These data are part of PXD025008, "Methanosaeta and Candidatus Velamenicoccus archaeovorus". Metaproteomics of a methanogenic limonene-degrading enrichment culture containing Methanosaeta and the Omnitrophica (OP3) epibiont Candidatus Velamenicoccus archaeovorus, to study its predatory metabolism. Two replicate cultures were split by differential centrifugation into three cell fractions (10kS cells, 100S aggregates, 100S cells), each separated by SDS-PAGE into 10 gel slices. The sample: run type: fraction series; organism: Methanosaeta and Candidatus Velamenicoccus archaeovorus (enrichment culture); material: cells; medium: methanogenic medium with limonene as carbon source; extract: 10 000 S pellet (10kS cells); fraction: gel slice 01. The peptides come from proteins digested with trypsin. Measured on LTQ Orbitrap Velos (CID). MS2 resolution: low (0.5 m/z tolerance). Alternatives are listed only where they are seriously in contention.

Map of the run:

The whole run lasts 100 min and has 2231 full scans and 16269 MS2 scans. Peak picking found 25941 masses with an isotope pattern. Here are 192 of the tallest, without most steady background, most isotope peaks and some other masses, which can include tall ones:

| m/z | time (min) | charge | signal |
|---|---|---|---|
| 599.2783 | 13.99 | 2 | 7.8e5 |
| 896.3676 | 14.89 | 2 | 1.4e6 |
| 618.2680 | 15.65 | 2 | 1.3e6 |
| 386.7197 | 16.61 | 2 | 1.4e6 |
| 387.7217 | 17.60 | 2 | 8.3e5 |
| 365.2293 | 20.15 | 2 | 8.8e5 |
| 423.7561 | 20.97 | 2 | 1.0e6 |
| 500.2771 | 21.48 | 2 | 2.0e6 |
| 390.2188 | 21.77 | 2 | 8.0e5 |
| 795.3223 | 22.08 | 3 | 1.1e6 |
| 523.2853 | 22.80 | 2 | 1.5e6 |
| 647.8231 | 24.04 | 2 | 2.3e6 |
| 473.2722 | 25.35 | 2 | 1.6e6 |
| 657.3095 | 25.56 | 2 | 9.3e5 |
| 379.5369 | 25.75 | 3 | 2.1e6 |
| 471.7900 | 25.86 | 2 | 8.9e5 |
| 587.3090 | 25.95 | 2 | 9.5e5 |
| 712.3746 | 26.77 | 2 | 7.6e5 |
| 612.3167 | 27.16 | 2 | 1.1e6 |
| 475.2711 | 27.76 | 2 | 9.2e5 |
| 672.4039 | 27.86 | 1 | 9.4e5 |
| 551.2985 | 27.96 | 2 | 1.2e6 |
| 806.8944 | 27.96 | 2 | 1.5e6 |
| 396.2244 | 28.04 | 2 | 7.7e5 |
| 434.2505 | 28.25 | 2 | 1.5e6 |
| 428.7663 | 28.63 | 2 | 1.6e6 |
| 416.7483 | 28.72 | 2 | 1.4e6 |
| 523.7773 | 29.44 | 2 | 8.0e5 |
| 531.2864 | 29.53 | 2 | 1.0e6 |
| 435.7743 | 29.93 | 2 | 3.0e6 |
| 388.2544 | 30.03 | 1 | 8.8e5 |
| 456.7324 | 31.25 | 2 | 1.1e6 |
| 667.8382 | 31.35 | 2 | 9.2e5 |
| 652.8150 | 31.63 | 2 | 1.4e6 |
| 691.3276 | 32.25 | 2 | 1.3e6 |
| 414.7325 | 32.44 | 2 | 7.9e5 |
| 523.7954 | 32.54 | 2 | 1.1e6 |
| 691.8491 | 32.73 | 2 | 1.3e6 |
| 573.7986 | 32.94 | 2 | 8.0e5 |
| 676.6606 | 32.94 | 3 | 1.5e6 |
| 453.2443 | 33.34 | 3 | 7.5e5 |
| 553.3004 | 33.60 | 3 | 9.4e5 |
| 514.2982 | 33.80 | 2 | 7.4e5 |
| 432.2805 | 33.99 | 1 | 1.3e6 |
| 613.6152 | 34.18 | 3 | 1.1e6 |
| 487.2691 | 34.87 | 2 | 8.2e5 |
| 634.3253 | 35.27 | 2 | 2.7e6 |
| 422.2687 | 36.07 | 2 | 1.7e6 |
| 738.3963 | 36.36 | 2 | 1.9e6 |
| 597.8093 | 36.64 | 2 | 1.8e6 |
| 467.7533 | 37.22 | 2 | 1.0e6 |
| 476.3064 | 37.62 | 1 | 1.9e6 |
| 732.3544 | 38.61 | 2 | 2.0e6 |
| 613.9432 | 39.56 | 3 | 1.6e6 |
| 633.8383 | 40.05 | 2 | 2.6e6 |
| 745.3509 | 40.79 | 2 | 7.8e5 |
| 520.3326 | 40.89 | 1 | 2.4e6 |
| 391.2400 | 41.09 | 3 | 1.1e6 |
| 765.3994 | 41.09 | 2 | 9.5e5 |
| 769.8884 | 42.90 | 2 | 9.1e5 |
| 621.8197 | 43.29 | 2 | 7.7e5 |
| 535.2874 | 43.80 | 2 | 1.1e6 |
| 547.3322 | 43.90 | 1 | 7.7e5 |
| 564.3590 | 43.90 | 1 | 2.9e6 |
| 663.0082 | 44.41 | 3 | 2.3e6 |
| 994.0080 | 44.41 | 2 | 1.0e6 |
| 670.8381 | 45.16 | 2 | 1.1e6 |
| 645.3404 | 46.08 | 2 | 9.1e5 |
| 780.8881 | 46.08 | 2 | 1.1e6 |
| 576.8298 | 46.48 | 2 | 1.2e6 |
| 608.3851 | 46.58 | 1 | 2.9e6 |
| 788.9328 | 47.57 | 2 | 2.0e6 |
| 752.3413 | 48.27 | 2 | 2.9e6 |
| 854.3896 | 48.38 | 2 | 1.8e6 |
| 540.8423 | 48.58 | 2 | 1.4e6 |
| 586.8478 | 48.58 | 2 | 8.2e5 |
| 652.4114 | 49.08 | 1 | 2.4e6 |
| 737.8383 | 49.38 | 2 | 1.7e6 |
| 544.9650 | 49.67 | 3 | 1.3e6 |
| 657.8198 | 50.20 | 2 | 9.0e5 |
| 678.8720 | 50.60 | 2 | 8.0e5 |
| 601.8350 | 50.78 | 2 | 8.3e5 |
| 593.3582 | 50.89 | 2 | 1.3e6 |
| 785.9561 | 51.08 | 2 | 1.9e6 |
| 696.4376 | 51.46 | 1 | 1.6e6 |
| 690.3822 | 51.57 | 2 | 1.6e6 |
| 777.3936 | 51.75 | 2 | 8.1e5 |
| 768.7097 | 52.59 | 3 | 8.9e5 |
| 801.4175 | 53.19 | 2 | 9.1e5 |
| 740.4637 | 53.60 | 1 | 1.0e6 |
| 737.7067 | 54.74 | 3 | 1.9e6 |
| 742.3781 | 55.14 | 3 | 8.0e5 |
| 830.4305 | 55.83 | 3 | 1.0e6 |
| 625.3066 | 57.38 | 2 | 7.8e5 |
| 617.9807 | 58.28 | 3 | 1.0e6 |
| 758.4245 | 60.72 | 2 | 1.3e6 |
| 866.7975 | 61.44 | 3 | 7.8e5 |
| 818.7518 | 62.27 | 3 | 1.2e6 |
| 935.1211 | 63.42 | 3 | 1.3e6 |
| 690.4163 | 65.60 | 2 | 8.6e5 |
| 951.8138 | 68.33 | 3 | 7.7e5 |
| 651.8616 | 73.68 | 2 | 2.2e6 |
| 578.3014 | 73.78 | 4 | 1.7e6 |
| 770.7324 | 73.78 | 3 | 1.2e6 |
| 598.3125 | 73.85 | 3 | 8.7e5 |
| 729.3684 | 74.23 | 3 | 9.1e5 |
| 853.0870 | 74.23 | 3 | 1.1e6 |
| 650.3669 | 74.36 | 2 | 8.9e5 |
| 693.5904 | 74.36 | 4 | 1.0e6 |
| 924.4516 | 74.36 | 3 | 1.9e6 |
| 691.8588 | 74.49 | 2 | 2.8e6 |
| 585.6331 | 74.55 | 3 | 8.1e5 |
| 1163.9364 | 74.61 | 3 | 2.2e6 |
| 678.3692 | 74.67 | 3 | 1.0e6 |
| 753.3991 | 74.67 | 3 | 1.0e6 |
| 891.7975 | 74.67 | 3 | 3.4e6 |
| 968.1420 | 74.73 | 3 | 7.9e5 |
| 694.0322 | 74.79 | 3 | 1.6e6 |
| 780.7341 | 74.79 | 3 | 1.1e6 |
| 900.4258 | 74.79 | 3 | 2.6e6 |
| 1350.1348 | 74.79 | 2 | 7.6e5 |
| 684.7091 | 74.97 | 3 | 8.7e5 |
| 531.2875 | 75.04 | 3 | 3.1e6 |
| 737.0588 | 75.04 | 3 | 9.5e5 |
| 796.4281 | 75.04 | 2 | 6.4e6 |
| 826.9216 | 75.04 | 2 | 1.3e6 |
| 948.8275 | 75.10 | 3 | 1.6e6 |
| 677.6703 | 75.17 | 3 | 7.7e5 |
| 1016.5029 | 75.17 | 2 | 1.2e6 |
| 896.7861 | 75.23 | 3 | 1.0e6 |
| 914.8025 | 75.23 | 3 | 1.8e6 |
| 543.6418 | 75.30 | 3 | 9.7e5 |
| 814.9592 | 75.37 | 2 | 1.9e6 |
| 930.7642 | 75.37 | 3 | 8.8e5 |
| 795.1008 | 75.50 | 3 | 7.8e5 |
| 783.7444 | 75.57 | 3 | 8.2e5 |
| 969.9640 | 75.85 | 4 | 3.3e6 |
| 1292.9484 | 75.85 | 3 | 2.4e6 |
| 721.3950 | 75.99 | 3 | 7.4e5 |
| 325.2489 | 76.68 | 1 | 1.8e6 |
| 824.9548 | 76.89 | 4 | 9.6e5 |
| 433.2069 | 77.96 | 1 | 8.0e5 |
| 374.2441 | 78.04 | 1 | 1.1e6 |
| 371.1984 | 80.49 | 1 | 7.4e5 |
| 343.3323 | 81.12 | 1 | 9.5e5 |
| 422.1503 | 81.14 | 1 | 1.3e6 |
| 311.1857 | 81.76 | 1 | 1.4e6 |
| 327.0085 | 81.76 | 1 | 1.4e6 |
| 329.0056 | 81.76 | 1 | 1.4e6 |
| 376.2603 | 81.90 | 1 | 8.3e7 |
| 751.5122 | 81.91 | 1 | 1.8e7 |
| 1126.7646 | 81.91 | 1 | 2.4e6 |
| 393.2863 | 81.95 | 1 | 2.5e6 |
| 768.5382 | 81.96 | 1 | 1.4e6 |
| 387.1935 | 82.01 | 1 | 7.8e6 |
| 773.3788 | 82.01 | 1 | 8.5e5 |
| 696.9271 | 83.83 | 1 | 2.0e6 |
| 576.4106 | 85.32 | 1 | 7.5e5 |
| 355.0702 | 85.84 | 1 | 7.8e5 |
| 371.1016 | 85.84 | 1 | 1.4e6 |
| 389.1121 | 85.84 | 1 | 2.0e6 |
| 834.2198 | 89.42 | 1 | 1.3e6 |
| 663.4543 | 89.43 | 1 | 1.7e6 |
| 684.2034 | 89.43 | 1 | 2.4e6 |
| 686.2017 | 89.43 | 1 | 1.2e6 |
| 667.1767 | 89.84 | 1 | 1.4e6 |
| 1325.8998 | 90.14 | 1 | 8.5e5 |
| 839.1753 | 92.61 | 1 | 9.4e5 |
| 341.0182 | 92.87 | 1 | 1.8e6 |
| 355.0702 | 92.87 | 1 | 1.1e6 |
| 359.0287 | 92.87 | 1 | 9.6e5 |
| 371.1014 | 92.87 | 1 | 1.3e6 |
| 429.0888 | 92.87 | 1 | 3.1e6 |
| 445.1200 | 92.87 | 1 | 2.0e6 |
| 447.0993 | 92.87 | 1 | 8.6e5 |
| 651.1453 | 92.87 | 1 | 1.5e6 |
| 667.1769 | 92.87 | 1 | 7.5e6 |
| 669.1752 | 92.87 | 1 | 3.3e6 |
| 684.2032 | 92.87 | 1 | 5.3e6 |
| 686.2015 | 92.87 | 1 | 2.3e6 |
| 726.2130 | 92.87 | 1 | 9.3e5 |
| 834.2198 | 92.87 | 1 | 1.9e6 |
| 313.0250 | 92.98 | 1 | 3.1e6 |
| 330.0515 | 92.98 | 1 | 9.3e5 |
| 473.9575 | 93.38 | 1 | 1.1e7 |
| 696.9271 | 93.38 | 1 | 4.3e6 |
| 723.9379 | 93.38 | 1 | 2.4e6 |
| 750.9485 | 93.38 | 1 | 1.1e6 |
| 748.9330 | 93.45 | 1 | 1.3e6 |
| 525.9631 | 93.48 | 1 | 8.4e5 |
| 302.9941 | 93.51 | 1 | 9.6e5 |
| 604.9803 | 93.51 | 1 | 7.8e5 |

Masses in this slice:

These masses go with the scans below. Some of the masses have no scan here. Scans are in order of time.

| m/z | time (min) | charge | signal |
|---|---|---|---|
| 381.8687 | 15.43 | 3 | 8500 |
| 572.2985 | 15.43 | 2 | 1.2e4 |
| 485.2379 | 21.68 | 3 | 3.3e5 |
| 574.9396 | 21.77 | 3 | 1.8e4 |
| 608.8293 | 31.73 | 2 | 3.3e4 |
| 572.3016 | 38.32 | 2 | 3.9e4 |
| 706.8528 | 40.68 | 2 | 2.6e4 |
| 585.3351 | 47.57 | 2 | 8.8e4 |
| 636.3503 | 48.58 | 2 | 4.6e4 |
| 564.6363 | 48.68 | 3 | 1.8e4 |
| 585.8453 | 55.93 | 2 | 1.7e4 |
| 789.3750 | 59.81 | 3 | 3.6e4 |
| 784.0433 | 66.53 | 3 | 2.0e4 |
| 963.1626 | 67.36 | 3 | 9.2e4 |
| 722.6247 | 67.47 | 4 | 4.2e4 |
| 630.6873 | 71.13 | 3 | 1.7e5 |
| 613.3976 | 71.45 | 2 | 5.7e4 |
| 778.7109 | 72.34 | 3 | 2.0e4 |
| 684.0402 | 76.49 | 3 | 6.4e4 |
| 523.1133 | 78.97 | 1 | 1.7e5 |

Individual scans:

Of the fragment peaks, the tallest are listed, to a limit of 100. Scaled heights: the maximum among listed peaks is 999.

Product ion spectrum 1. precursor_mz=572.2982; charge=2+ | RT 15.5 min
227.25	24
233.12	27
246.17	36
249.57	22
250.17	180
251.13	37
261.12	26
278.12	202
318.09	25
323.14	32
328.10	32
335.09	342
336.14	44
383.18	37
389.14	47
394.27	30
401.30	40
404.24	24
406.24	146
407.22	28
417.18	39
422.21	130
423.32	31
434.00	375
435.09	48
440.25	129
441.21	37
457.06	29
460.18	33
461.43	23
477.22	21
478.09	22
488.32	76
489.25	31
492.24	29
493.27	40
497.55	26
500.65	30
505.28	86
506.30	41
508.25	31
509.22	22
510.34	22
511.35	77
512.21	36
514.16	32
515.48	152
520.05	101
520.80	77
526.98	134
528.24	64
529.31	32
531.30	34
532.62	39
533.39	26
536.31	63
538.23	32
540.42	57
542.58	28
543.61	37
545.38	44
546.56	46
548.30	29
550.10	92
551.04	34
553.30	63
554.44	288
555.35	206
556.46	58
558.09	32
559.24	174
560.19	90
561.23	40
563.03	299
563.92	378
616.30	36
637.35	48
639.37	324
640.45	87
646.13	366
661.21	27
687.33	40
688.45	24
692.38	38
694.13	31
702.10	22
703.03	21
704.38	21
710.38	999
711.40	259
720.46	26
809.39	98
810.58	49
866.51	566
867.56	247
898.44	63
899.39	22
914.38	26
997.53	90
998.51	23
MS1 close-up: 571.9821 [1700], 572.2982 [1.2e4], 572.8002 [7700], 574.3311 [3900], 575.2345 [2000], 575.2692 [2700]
Peaks accounted for: 246.17 y2 +VK | 383.18 y3 +H | 440.25 y4 +G | 511.35 y5 +A | 639.37 y7 +AG | 710.38 y8 +A | 809.39 y9 +V | 866.51 y10 +G | 515.48 y11++ +Y | 278.12 b2 +NY | 335.09 b3 +G | 505.28 b5 +VA | 704.38 b8 +AGA | 898.44 b10 +GH | 997.53 b11 +V | 422.21 y4-H2O | 493.27 y5-H2O | 261.12 b2-NH3 | 318.09 b3-NH3 | 417.18 b4-NH3 | 559.24 b6-NH3 | 616.30 b7-NH3 | 687.33 b8-NH3 | 250.17 a2 | 406.24 a4 | 477.22 a5 | 434.00 y10++ or b4 | 441.21 y4 isotope | 640.45 y7 isotope | 688.45 b8-NH3 isotope | 711.40 y8 isotope | 810.58 y9 isotope | 867.56 y10 isotope | 899.39 b10 isotope | 998.51 b11 isotope
Candidate sequences:
1. NYGVAAGAGHVK: confident

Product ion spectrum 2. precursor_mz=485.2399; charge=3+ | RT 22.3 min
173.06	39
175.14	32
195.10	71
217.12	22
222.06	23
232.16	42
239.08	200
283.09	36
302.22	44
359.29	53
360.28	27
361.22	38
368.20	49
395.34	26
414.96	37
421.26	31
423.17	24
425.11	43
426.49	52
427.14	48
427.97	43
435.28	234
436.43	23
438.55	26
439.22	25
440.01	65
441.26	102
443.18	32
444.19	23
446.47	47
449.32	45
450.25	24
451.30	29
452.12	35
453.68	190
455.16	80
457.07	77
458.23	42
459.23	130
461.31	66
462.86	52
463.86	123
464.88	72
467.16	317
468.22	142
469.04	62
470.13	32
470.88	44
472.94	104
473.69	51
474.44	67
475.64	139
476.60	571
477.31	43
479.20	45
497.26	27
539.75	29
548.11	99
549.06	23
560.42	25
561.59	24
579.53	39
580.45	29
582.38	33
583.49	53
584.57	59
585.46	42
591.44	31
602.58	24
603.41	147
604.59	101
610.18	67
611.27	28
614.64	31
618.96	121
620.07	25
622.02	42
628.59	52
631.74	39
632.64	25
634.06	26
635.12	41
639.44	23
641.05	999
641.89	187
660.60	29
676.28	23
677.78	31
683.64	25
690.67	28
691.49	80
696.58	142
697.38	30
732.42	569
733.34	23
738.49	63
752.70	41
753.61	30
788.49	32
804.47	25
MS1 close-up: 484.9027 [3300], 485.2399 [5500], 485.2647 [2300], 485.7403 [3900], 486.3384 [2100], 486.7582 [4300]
Peaks accounted for: none
Candidate sequences: unknown

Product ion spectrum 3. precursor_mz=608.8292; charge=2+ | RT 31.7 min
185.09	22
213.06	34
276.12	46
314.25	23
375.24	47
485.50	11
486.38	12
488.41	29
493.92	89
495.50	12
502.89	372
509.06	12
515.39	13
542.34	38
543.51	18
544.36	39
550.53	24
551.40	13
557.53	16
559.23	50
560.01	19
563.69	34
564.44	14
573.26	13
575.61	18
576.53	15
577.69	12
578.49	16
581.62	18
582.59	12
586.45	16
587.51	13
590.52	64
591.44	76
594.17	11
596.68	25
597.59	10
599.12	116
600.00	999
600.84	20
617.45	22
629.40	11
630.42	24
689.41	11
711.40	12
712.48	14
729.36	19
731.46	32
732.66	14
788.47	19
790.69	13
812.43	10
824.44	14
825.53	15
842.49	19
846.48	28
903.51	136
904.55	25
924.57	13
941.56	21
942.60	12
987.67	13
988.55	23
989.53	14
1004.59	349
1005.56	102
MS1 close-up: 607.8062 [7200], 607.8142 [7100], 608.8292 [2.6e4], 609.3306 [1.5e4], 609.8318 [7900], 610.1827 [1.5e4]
Peaks accounted for: 276.12 y2 +TR | 375.24 y3 +V | 488.41 y4 +L | 617.45 y5 +E | 731.46 y6 +N | 846.48 y7 +D | 903.51 y8 +G | 1004.59 y9 +T | 502.89 y9++ | 213.06 b2 +VL | 314.25 b3 +T | 941.56 b9 | 493.92 y9-H2O++ | 185.09 a2 | 600.00 precursor-H2O++ | 904.55 y8 isotope | 942.60 b9 isotope | 1005.56 y9 isotope
Candidate sequences:
1. VLTGDNELVTR: confident

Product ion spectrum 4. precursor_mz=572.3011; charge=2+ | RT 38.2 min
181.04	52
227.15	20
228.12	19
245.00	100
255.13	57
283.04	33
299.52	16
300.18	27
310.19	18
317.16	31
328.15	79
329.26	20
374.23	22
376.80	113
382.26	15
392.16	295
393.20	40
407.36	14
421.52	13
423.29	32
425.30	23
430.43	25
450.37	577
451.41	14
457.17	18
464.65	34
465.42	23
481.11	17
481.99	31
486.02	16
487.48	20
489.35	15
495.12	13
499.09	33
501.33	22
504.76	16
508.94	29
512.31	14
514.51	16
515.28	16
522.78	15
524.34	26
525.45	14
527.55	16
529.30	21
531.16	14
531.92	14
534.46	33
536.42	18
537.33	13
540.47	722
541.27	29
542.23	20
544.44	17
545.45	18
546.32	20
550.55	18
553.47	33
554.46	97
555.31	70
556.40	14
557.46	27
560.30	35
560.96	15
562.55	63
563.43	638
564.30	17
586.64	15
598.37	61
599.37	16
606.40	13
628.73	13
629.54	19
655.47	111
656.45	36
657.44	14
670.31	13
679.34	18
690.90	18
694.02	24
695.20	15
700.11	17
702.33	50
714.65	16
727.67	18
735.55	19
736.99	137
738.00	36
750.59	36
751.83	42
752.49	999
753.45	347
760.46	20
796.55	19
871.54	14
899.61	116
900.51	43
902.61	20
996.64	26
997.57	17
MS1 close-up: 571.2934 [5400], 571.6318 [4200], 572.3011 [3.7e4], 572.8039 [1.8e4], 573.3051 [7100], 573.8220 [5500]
Peaks accounted for: 317.16 y3 +AAR | 430.43 y4 +L | 501.33 y5 +A | 598.37 y6 +P | 655.47 y7 +G | 752.49 y8 +P | 376.80 y8++ | 899.61 y9 +F | 450.37 y9++ | 996.64 y10 +P | 245.00 b2 +M(+15.99)P | 392.16 b3 +F | 227.15 b2-H2O | 374.23 b3-H2O | 563.43 precursor-H2O++ | 393.20 b3 isotope | 599.37 y6 isotope | 656.45 y7 isotope | 753.45 y8 isotope | 900.51 y9 isotope | 997.57 y10 isotope
Candidate sequences:
1. M(+15.99)PFPGPALAAR: confident

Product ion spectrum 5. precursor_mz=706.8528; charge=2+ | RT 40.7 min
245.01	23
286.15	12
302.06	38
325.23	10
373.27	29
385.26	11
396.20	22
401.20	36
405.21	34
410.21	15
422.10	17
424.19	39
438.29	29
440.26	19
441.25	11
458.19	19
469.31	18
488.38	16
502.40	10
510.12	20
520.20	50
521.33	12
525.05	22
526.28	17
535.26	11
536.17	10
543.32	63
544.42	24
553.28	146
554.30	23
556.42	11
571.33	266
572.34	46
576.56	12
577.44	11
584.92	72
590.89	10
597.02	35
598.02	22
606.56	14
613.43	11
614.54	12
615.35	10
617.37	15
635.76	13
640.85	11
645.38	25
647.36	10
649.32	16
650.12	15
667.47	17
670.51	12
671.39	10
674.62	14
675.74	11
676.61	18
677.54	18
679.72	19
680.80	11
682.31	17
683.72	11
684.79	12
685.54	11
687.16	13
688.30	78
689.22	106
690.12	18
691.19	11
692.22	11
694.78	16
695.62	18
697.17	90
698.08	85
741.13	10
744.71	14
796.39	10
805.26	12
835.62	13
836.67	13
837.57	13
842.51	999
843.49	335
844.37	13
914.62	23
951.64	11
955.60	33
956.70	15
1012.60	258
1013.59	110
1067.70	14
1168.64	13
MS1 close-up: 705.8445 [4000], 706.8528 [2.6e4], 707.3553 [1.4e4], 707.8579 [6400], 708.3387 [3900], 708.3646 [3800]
Peaks accounted for: 842.51 y7 | 955.60 y8 +I | 1012.60 y9 +G | 584.92 y11++ +GV | 245.01 b2 +DE | 302.06 b3 +G | 401.20 b4 +V | 571.33 b6 +GI | 553.28 b6-H2O | 543.32 a6 | 572.34 b6 isotope | 843.49 y7 isotope | 956.70 y8 isotope | 1013.59 y9 isotope
Candidate sequences:
1. DEGVGIPQEEIAR: confident

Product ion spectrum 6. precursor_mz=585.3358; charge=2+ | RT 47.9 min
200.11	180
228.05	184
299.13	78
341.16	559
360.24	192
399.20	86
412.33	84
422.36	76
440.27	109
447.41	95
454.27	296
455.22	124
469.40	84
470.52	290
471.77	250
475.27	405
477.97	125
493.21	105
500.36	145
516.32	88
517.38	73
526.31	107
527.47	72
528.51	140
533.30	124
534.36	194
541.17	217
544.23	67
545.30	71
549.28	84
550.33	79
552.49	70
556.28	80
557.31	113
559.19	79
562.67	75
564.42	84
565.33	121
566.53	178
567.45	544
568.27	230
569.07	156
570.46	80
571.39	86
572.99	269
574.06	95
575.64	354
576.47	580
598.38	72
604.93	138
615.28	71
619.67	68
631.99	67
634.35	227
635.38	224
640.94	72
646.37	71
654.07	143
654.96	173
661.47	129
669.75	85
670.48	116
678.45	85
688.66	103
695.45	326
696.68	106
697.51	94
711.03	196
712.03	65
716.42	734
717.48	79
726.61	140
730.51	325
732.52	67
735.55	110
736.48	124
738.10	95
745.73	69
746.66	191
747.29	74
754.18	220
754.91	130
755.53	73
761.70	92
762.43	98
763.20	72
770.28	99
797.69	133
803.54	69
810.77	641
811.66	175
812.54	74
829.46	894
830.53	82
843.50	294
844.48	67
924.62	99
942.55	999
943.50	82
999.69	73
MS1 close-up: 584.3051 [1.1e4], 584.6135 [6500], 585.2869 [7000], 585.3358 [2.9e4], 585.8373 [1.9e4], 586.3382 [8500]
Peaks accounted for: 341.16 y3 +PPK | 455.22 y4 +N | 730.51 y6 +FQ | 843.50 y7 +L | 942.55 y8 +V | 471.77 y8++ | 999.69 y9 +G | 500.36 y9++ | 228.05 b3 +GIG | 440.27 b5 +VL | 829.46 b8 +FQN | 200.11 a3 | 299.13 a4 | 576.47 precursor-H2O++ | 830.53 b8 isotope | 844.48 y7 isotope | 943.50 y8 isotope
Candidate sequences:
1. GIGVLFQNPPK: confident

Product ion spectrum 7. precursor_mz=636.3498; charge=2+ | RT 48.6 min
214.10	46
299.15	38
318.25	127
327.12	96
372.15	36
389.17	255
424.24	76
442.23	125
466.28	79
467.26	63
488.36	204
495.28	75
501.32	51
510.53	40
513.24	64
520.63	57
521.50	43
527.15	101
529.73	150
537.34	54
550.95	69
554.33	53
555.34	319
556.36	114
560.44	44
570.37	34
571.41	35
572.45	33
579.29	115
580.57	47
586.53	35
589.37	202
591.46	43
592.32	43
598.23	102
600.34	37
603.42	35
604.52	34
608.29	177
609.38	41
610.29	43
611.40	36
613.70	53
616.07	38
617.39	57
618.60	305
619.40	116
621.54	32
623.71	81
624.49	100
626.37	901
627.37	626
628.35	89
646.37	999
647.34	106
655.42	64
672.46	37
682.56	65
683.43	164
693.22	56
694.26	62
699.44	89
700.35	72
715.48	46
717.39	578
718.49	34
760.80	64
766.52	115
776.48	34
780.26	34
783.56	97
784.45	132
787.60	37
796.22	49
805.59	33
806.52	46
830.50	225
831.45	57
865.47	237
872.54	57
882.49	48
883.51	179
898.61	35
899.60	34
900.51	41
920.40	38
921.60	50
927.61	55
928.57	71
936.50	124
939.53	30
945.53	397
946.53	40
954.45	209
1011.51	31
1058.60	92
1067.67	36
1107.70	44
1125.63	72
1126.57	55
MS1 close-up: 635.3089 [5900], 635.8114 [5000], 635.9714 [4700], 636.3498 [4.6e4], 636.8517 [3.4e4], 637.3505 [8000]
Peaks accounted for: 318.25 y3 +GNK | 389.17 y4 +A | 488.36 y5 +V | 589.37 y6 +T | 646.37 y7 +G | 717.39 y8 +A | 830.50 y9 +L | 945.53 y10 +D | 1058.60 y11 +I | 529.73 y11++ | 579.29 y12++ +V | 214.10 b3 +GGV | 327.12 b4 +I | 442.23 b5 +D | 555.34 b6 +L | 626.37 b7 +A | 683.43 b8 +G | 784.45 b9 +T | 883.51 b10 +V | 954.45 b11 +A | 1011.51 b12 +G | 1125.63 b13 +N | 699.44 y8-H2O | 927.61 y10-H2O | 424.24 b5-H2O | 537.34 b6-H2O | 766.52 b9-H2O | 865.47 b10-H2O | 936.50 b11-H2O | 1107.70 b13-H2O | 299.15 a4 | 655.42 a8 | 608.29 b7-H2O or y13++ | 556.36 b6 isotope | 647.34 y7 isotope | 718.49 y8 isotope | 831.45 y9 isotope | 946.53 y10 isotope | 1126.57 b13 isotope
Candidate sequences:
1. GGVIDLAGTVAGNK: confident

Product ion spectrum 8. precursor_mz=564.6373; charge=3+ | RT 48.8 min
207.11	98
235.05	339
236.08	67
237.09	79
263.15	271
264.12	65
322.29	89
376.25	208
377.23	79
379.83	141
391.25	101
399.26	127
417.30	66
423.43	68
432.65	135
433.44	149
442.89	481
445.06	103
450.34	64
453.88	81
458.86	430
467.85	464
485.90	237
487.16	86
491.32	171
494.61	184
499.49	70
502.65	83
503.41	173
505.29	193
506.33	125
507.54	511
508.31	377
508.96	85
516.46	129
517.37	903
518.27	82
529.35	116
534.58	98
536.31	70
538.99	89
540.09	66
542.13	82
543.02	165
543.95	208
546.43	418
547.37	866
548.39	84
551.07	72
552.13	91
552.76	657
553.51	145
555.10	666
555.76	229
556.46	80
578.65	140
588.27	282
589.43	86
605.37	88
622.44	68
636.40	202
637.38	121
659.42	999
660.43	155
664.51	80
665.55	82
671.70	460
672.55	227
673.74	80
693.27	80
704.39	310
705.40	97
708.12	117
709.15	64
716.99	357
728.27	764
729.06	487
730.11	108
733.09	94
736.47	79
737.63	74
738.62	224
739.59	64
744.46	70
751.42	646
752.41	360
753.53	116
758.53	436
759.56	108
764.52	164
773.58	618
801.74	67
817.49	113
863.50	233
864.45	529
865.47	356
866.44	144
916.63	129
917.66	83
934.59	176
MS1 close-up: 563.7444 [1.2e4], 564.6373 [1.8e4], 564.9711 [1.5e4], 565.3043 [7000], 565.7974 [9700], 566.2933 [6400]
Peaks accounted for: 588.27 y5 | 659.42 y6 +A | 758.53 y7 +V | 379.83 y7++ | 704.39 b6 | 934.59 b8 +TE | 467.85 b8++ | 517.37 b9++ +V | 552.76 b10++ +A | 716.99 b13++ +NDV | 773.58 b14++ +I | 589.43 y5 isotope | 660.43 y6 isotope | 705.40 b6 isotope | 759.56 y7 isotope
Candidate sequences:
1. TRFGLETEVANDVIK: probable

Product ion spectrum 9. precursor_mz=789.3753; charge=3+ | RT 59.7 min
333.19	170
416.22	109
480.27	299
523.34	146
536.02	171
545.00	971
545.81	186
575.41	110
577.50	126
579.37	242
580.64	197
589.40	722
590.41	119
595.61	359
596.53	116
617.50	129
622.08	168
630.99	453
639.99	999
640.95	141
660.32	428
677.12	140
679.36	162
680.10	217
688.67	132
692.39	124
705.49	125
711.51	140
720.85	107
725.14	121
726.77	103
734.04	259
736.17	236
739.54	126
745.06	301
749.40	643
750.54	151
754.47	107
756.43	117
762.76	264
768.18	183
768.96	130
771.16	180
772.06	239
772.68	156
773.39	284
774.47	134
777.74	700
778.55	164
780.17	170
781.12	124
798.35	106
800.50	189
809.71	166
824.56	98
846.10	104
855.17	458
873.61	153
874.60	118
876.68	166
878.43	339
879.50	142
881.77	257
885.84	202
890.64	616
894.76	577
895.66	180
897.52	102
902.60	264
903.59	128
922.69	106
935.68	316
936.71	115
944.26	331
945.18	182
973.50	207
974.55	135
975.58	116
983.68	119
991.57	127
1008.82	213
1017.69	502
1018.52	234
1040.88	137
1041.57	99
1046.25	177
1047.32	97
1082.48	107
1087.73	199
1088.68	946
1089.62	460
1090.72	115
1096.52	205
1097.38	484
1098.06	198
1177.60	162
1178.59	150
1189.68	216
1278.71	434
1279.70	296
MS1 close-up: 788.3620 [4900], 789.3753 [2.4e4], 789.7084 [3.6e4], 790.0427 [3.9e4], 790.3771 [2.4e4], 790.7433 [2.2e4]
Peaks accounted for: 333.19 y3 +GTR | 480.27 y4 +M(+15.99) | 579.37 y5 +V | 692.39 y6 +L | 749.40 y7 +G | 878.43 y8 +E | 991.57 y9 +L | 1088.68 y10 +P | 545.00 y10++ | 1189.68 y11 +T | 595.61 y11++ | 771.16 y14++ +M(+15.99)GF | 922.69 y17++ +DTS | 523.34 b5 | 1177.60 b11 | 589.40 b11++ | 1278.71 b12 +T | 639.99 b12++ | 745.06 b14++ +PL | 894.76 b17++ +EGL | 944.26 b18++ +V | 1017.69 b19++ +M(+15.99) | 1046.25 b20++ +G | 1096.52 b21++ +T | 630.99 b12-H2O++ | 973.50 b9 or y9-H2O | 750.54 y7 isotope | 879.50 y8 isotope | 1089.62 y10 isotope | 1178.59 b11 isotope | 1279.70 b12 isotope
Candidate sequences:
1. HGQSIDTSM(+15.99)GFTPLEGLVM(+15.99)GTR: confident

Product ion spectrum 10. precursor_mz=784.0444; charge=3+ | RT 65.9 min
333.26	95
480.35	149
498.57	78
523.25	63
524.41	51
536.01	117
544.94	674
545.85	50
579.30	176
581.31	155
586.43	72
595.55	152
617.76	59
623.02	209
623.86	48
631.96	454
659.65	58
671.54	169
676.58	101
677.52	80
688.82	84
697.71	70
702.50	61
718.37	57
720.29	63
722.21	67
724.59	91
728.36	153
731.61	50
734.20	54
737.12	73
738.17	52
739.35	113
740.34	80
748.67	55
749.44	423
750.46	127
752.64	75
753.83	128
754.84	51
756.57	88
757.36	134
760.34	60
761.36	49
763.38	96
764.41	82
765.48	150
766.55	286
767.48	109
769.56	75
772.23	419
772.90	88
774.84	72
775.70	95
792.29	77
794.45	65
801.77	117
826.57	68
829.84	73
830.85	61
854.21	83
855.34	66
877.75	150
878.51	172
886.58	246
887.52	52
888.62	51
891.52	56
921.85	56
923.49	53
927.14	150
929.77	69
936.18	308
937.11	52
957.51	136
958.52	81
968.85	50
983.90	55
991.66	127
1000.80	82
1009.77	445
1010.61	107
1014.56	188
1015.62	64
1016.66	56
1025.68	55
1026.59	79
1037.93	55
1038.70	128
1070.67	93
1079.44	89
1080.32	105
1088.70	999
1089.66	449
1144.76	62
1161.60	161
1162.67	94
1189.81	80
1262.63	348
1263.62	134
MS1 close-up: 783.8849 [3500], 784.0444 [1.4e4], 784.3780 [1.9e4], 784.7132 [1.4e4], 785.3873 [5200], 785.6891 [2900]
Against scan 9, this peptide measures about 15.99 Da lighter. The peaks in common include that scan's y5, y7, y8, y9, y10, y10++, y11 and y11++. Shifted by that mass, divided by the ion's charge: scan 9's b11 to 1161.60, b11++ to 581.31, b12 to 1262.63, b12++ to 631.96, b14++ to 737.12.
Peaks accounted for: 333.26 y3 +GTR | 480.35 y4 +M(+15.99) | 579.30 y5 +V | 749.44 y7 +GL | 878.51 y8 +E | 991.66 y9 +L | 1088.70 y10 +P | 544.94 y10++ | 1189.81 y11 +T | 595.55 y11++ | 739.35 b7 | 826.57 b8 +S | 957.51 b9 +M | 1161.60 b11 +GF | 581.31 b11++ | 1262.63 b12 +T | 631.96 b12++ | 737.12 b14++ +PL | 801.77 b15++ +E | 886.58 b17++ +GL | 936.18 b18++ +V | 1009.77 b19++ +M(+15.99) | 1070.67 y10-H2O | 623.02 b12-H2O++ | 671.54 b13-H2O++ | 877.75 b17-H2O++ | 927.14 b18-H2O++ | 1000.80 b19-H2O++ | 1014.56 b10 or y19++ | 750.46 y7 isotope | 958.52 b9 isotope | 1089.66 y10 isotope | 1162.67 b11 isotope | 1263.62 b12 isotope
Candidate sequences:
1. HGQSIDTSMGFTPLEGLVM(+15.99)GTR: confident

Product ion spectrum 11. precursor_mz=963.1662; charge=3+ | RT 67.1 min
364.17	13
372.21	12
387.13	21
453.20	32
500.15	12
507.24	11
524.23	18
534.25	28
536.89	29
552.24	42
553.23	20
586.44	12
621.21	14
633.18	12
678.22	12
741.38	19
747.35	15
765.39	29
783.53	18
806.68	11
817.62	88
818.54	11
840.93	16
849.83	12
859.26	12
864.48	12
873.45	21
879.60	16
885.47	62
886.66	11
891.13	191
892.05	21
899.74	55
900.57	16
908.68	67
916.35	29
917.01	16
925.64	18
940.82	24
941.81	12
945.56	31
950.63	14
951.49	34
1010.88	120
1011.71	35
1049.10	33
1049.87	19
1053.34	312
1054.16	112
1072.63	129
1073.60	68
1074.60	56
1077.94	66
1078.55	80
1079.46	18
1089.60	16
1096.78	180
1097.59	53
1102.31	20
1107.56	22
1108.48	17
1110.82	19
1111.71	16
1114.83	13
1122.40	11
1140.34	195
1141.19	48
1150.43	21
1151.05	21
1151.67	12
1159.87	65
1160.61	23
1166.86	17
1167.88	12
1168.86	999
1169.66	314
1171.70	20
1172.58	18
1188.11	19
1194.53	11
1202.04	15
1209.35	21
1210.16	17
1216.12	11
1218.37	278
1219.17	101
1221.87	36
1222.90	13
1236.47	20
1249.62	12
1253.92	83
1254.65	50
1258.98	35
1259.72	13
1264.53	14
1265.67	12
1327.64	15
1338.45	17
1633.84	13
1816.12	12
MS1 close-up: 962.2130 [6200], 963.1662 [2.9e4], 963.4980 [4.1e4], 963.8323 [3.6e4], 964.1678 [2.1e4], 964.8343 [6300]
Peaks accounted for: 1072.63 y10 | 536.89 y10++ | 1171.70 y11 +V | 817.62 y15++ | 891.13 y16++ +F | 940.82 y17++ +V | 1053.34 y19++ +PQ | 1096.78 y20++ +S | 1140.34 y21++ +S | 1168.86 y22++ +G | 1218.37 y23++ +V | 1253.92 y24++ +A | 885.47 y25+++ +F | 453.20 b4 | 552.24 b5 +V | 1107.56 b11 | 1254.65 b12 +F | 1258.98 b24++ | 1159.87 y22-H2O++ | 1209.35 y23-H2O++ | 534.25 b5-H2O | 765.39 b8-H2O | 553.23 b5 isotope | 1073.60 y10 isotope | 1108.48 b11 isotope | 1172.58 y11 isotope
Candidate sequences:
1. FSFAVGSSPQVFPHEVVPSFGAQIPQK: confident

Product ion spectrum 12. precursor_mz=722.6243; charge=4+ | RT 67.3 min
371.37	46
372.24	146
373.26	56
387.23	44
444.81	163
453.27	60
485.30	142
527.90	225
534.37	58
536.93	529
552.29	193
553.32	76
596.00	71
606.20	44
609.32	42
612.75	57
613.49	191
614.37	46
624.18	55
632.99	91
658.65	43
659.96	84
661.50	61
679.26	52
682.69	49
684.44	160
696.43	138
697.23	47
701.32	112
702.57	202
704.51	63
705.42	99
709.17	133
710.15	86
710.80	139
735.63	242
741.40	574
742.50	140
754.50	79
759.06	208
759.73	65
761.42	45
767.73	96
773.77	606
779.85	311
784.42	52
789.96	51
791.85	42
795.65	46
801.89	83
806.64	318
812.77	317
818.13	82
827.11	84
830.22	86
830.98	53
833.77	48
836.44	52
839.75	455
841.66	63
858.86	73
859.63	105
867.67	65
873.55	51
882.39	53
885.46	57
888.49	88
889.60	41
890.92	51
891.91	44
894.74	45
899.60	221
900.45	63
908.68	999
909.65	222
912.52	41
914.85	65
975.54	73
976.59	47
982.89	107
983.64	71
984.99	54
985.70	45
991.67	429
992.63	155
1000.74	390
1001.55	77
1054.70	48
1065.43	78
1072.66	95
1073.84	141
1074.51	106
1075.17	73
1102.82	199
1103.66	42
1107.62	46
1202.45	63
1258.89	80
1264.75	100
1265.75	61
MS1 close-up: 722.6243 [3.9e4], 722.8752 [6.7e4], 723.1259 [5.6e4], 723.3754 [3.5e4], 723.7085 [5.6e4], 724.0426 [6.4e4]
Same neutral mass as scan 11, at another charge and at about the same time. The peaks in common include that scan's b4, b5, b11, y10 and y10++.
Peaks accounted for: 372.24 y3 +PQK | 485.30 y4 +I | 613.49 y5 +Q | 684.44 y6 +A | 741.40 y7 +G | 888.49 y8 +F | 444.81 y8++ | 975.54 y9 +S | 1072.66 y10 +P | 536.93 y10++ | 702.57 y19+++ | 779.85 y22+++ +GSS | 812.77 y23+++ +V | 453.27 b4 | 552.29 b5 +V | 609.32 b6 +G | 696.43 b7 +S | 1107.62 b11 | 908.68 b17++ | 1000.74 b19++ +PS | 1074.51 b20++ +F | 1102.82 b21++ +G | 899.60 b17-H2O++ | 991.67 b19-H2O++ | 553.32 b5 isotope | 614.37 y5 isotope | 742.50 y7 isotope | 889.60 y8 isotope | 976.59 y9 isotope
Candidate sequences:
1. FSFAVGSSPQVFPHEVVPSFGAQIPQK: confident

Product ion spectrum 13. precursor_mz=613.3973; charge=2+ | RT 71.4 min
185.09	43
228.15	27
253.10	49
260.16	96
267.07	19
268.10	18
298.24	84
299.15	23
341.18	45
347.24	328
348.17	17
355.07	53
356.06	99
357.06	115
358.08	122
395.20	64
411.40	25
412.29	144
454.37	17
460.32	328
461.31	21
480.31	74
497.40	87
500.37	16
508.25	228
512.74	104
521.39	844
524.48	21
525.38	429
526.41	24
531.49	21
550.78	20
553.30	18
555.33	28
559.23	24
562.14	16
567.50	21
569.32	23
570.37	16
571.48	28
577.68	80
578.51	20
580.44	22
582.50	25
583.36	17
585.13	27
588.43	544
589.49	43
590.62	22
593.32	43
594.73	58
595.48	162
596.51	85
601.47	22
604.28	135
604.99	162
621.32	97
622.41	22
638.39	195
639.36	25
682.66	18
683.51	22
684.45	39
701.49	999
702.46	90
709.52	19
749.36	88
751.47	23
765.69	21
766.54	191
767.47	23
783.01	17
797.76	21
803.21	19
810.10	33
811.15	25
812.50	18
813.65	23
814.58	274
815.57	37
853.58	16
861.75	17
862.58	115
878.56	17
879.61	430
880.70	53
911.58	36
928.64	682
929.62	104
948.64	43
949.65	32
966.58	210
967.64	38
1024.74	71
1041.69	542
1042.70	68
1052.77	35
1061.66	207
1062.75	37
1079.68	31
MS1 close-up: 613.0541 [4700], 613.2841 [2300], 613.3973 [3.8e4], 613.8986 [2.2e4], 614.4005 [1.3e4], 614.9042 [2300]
Peaks accounted for: 260.16 y2 +IK | 347.24 y3 +S | 460.32 y4 +L | 588.43 y5 +Q | 701.49 y6 +L | 814.58 y7 +L | 928.64 y8 +N | 1041.69 y9 +I | 521.39 y9++ | 185.09 b2 +AI | 298.24 b3 +I | 412.29 b4 +N | 525.38 b5 +L | 638.39 b6 +L | 766.54 b7 +Q | 879.61 b8 +L | 966.58 b9 +S | 1079.68 b10 +I | 683.51 y6-H2O | 684.45 y6-NH3 | 911.58 y8-NH3 | 1024.74 y9-NH3 | 395.20 b4-NH3 | 508.25 b5-NH3 | 862.58 b8-NH3 | 948.64 b9-H2O | 1061.66 b10-H2O | 497.40 a5 | 604.28 precursor-H2O++ | 461.31 y4 isotope | 526.41 b5 isotope | 589.49 y5 isotope | 639.36 b6 isotope | 702.46 y6 isotope | 767.47 b7 isotope | 815.57 y7 isotope | 880.70 b8 isotope | 929.62 y8 isotope | 967.64 b9 isotope | 1042.70 y9 isotope
Candidate sequences:
1. AIINLLQLSIK: confident

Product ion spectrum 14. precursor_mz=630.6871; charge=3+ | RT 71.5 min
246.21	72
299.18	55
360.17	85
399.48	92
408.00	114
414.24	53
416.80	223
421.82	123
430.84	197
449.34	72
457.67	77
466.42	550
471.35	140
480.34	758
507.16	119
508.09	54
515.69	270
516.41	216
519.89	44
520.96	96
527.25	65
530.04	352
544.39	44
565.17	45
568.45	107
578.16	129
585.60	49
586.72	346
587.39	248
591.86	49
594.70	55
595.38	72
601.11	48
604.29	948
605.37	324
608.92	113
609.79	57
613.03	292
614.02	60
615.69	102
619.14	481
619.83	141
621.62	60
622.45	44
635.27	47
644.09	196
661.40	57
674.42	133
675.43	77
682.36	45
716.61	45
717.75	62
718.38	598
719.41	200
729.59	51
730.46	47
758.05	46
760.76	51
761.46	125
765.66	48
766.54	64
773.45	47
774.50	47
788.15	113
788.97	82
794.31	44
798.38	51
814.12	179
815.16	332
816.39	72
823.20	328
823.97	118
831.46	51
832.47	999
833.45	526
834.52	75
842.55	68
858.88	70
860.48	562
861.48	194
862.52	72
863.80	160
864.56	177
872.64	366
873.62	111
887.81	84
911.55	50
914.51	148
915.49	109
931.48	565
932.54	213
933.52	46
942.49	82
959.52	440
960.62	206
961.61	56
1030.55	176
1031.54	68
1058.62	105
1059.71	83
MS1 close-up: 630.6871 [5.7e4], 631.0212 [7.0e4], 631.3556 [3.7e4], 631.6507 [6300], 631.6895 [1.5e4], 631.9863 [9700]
Peaks accounted for: 604.29 y5 | 832.47 y7 +ID | 931.48 y8 +V | 466.42 y8++ | 718.38 b6 | 831.46 b7 +I | 959.52 b8 +Q | 480.34 b8++ | 1058.62 b9 +V | 530.04 b9++ | 644.09 b11++ +ID | 471.35 b8-H2O++ | 520.96 b9-H2O++ | 360.17 y6++ or b6++ | 586.72 y10++ or b10++ | 605.37 y5 isotope | 833.45 y7 isotope | 932.54 y8 isotope | 960.62 b8 isotope | 1059.71 b9 isotope
Candidate sequences:
1. PKHLLEIQVIDNSDIR: likely

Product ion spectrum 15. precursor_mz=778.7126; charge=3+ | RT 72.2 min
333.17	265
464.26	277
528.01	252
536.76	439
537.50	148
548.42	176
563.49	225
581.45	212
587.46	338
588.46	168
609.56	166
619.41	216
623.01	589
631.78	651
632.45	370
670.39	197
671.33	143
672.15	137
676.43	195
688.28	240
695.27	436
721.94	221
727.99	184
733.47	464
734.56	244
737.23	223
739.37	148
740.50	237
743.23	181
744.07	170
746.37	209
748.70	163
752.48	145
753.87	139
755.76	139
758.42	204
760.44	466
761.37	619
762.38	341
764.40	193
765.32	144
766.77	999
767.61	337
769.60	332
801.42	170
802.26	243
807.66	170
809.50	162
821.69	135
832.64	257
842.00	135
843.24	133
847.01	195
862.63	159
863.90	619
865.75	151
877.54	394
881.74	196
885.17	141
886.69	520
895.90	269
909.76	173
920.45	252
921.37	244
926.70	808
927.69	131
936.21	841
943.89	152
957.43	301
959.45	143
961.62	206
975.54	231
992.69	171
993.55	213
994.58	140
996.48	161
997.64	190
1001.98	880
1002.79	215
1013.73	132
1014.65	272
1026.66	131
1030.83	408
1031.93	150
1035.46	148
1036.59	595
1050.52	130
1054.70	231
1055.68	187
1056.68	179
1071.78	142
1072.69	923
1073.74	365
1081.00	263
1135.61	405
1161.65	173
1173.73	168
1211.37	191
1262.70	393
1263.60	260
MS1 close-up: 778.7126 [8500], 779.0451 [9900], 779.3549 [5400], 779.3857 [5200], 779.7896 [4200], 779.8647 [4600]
Against scan 10, this peptide measures about 16.00 Da lighter. Recurring here: that scan's b11++, b12, b12++, b14++, b15++, b17++, b18++ and y3. Shifted by that mass: scan 10's y4 to 464.26, y5 to 563.49, y7 to 733.47, y8 to 862.63, y9 to 975.54.
Peaks accounted for: 333.17 y3 +GTR | 464.26 y4 +M | 563.49 y5 +V | 676.43 y6 +L | 733.47 y7 +G | 862.63 y8 +E | 975.54 y9 +L | 1072.69 y10 +P | 1173.73 y11 +T | 587.46 y11++ | 739.37 b7 | 957.43 b9 +SM | 1014.65 b10 +G | 1161.65 b11 +F | 581.45 b11++ | 1262.70 b12 +T | 631.78 b12++ | 737.23 b14++ +PL | 801.42 b15++ +E | 886.69 b17++ +GL | 936.21 b18++ +V | 1054.70 y10-H2O | 996.48 b10-H2O | 734.56 y7 isotope | 1055.68 y10-H2O isotope | 1073.74 y10 isotope | 1263.60 b12 isotope
Candidate sequences:
1. HGQSIDTSMGFTPLEGLVMGTR: confident

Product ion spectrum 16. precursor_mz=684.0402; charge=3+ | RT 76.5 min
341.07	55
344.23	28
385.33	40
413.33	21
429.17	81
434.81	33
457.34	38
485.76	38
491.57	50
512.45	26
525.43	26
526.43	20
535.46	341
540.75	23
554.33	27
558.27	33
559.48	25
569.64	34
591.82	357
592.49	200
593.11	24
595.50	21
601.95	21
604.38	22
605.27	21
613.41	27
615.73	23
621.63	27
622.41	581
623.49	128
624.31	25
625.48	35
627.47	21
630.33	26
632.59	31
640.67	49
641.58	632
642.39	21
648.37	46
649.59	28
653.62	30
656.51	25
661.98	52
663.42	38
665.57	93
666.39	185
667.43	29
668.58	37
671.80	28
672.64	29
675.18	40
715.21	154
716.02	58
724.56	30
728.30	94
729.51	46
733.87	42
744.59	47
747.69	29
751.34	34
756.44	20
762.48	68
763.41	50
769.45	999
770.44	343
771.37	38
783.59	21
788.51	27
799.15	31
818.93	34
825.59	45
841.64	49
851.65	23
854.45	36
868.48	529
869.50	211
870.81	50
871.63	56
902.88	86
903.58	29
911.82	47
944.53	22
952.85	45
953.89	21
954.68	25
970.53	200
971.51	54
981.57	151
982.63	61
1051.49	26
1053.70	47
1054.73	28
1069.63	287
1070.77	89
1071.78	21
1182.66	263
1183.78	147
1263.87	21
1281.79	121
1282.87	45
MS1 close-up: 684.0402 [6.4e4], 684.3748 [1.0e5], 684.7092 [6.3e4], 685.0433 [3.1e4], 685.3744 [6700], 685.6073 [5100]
Peaks accounted for: 622.41 y5 | 769.45 y6 +F | 868.48 y7 +V | 981.57 y8 +L | 344.23 b3 +VED | 457.34 b4 +L | 558.27 b5 +T | 728.30 b7 +GL | 970.53 b9 +LE | 1069.63 b10 +V | 535.46 b10++ | 1182.66 b11 +L | 591.82 b11++ | 1281.79 b12 +V | 641.58 b12++ | 715.21 b13++ +F | 604.38 y5-H2O | 429.17 a4 | 623.49 y5 isotope | 770.44 y6 isotope | 869.50 y7 isotope | 971.51 b9 isotope | 982.63 y8 isotope | 1070.77 b10 isotope | 1183.78 b11 isotope | 1282.87 b12 isotope
Candidate sequences:
1. VEDLTGLLEVLVFPNTYK: confident

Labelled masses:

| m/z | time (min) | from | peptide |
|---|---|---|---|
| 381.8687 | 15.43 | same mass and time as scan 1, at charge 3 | NYGVAAGAGHVK |
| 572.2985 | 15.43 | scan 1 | NYGVAAGAGHVK |
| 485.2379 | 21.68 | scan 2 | unlabelled |
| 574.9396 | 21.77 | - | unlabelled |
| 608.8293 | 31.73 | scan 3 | VLTGDNELVTR |
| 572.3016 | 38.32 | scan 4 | M(+15.99)PFPGPALAAR |
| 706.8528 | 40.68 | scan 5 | DEGVGIPQEEIAR |
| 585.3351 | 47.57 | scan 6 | GIGVLFQNPPK |
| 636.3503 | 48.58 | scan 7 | GGVIDLAGTVAGNK |
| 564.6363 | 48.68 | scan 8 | TRFGLETEVANDVIK |
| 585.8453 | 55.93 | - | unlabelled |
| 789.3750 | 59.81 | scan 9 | HGQSIDTSM(+15.99)GFTPLEGLVM(+15.99)GTR |
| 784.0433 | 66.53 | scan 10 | HGQSIDTSMGFTPLEGLVM(+15.99)GTR |
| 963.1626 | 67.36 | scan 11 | FSFAVGSSPQVFPHEVVPSFGAQIPQK |
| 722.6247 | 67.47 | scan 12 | FSFAVGSSPQVFPHEVVPSFGAQIPQK |
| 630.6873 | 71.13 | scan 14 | PKHLLEIQVIDNSDIR (uncertain) |
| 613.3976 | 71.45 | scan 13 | AIINLLQLSIK |
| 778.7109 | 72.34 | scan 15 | HGQSIDTSMGFTPLEGLVMGTR |
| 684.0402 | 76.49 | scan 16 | VEDLTGLLEVLVFPNTYK |
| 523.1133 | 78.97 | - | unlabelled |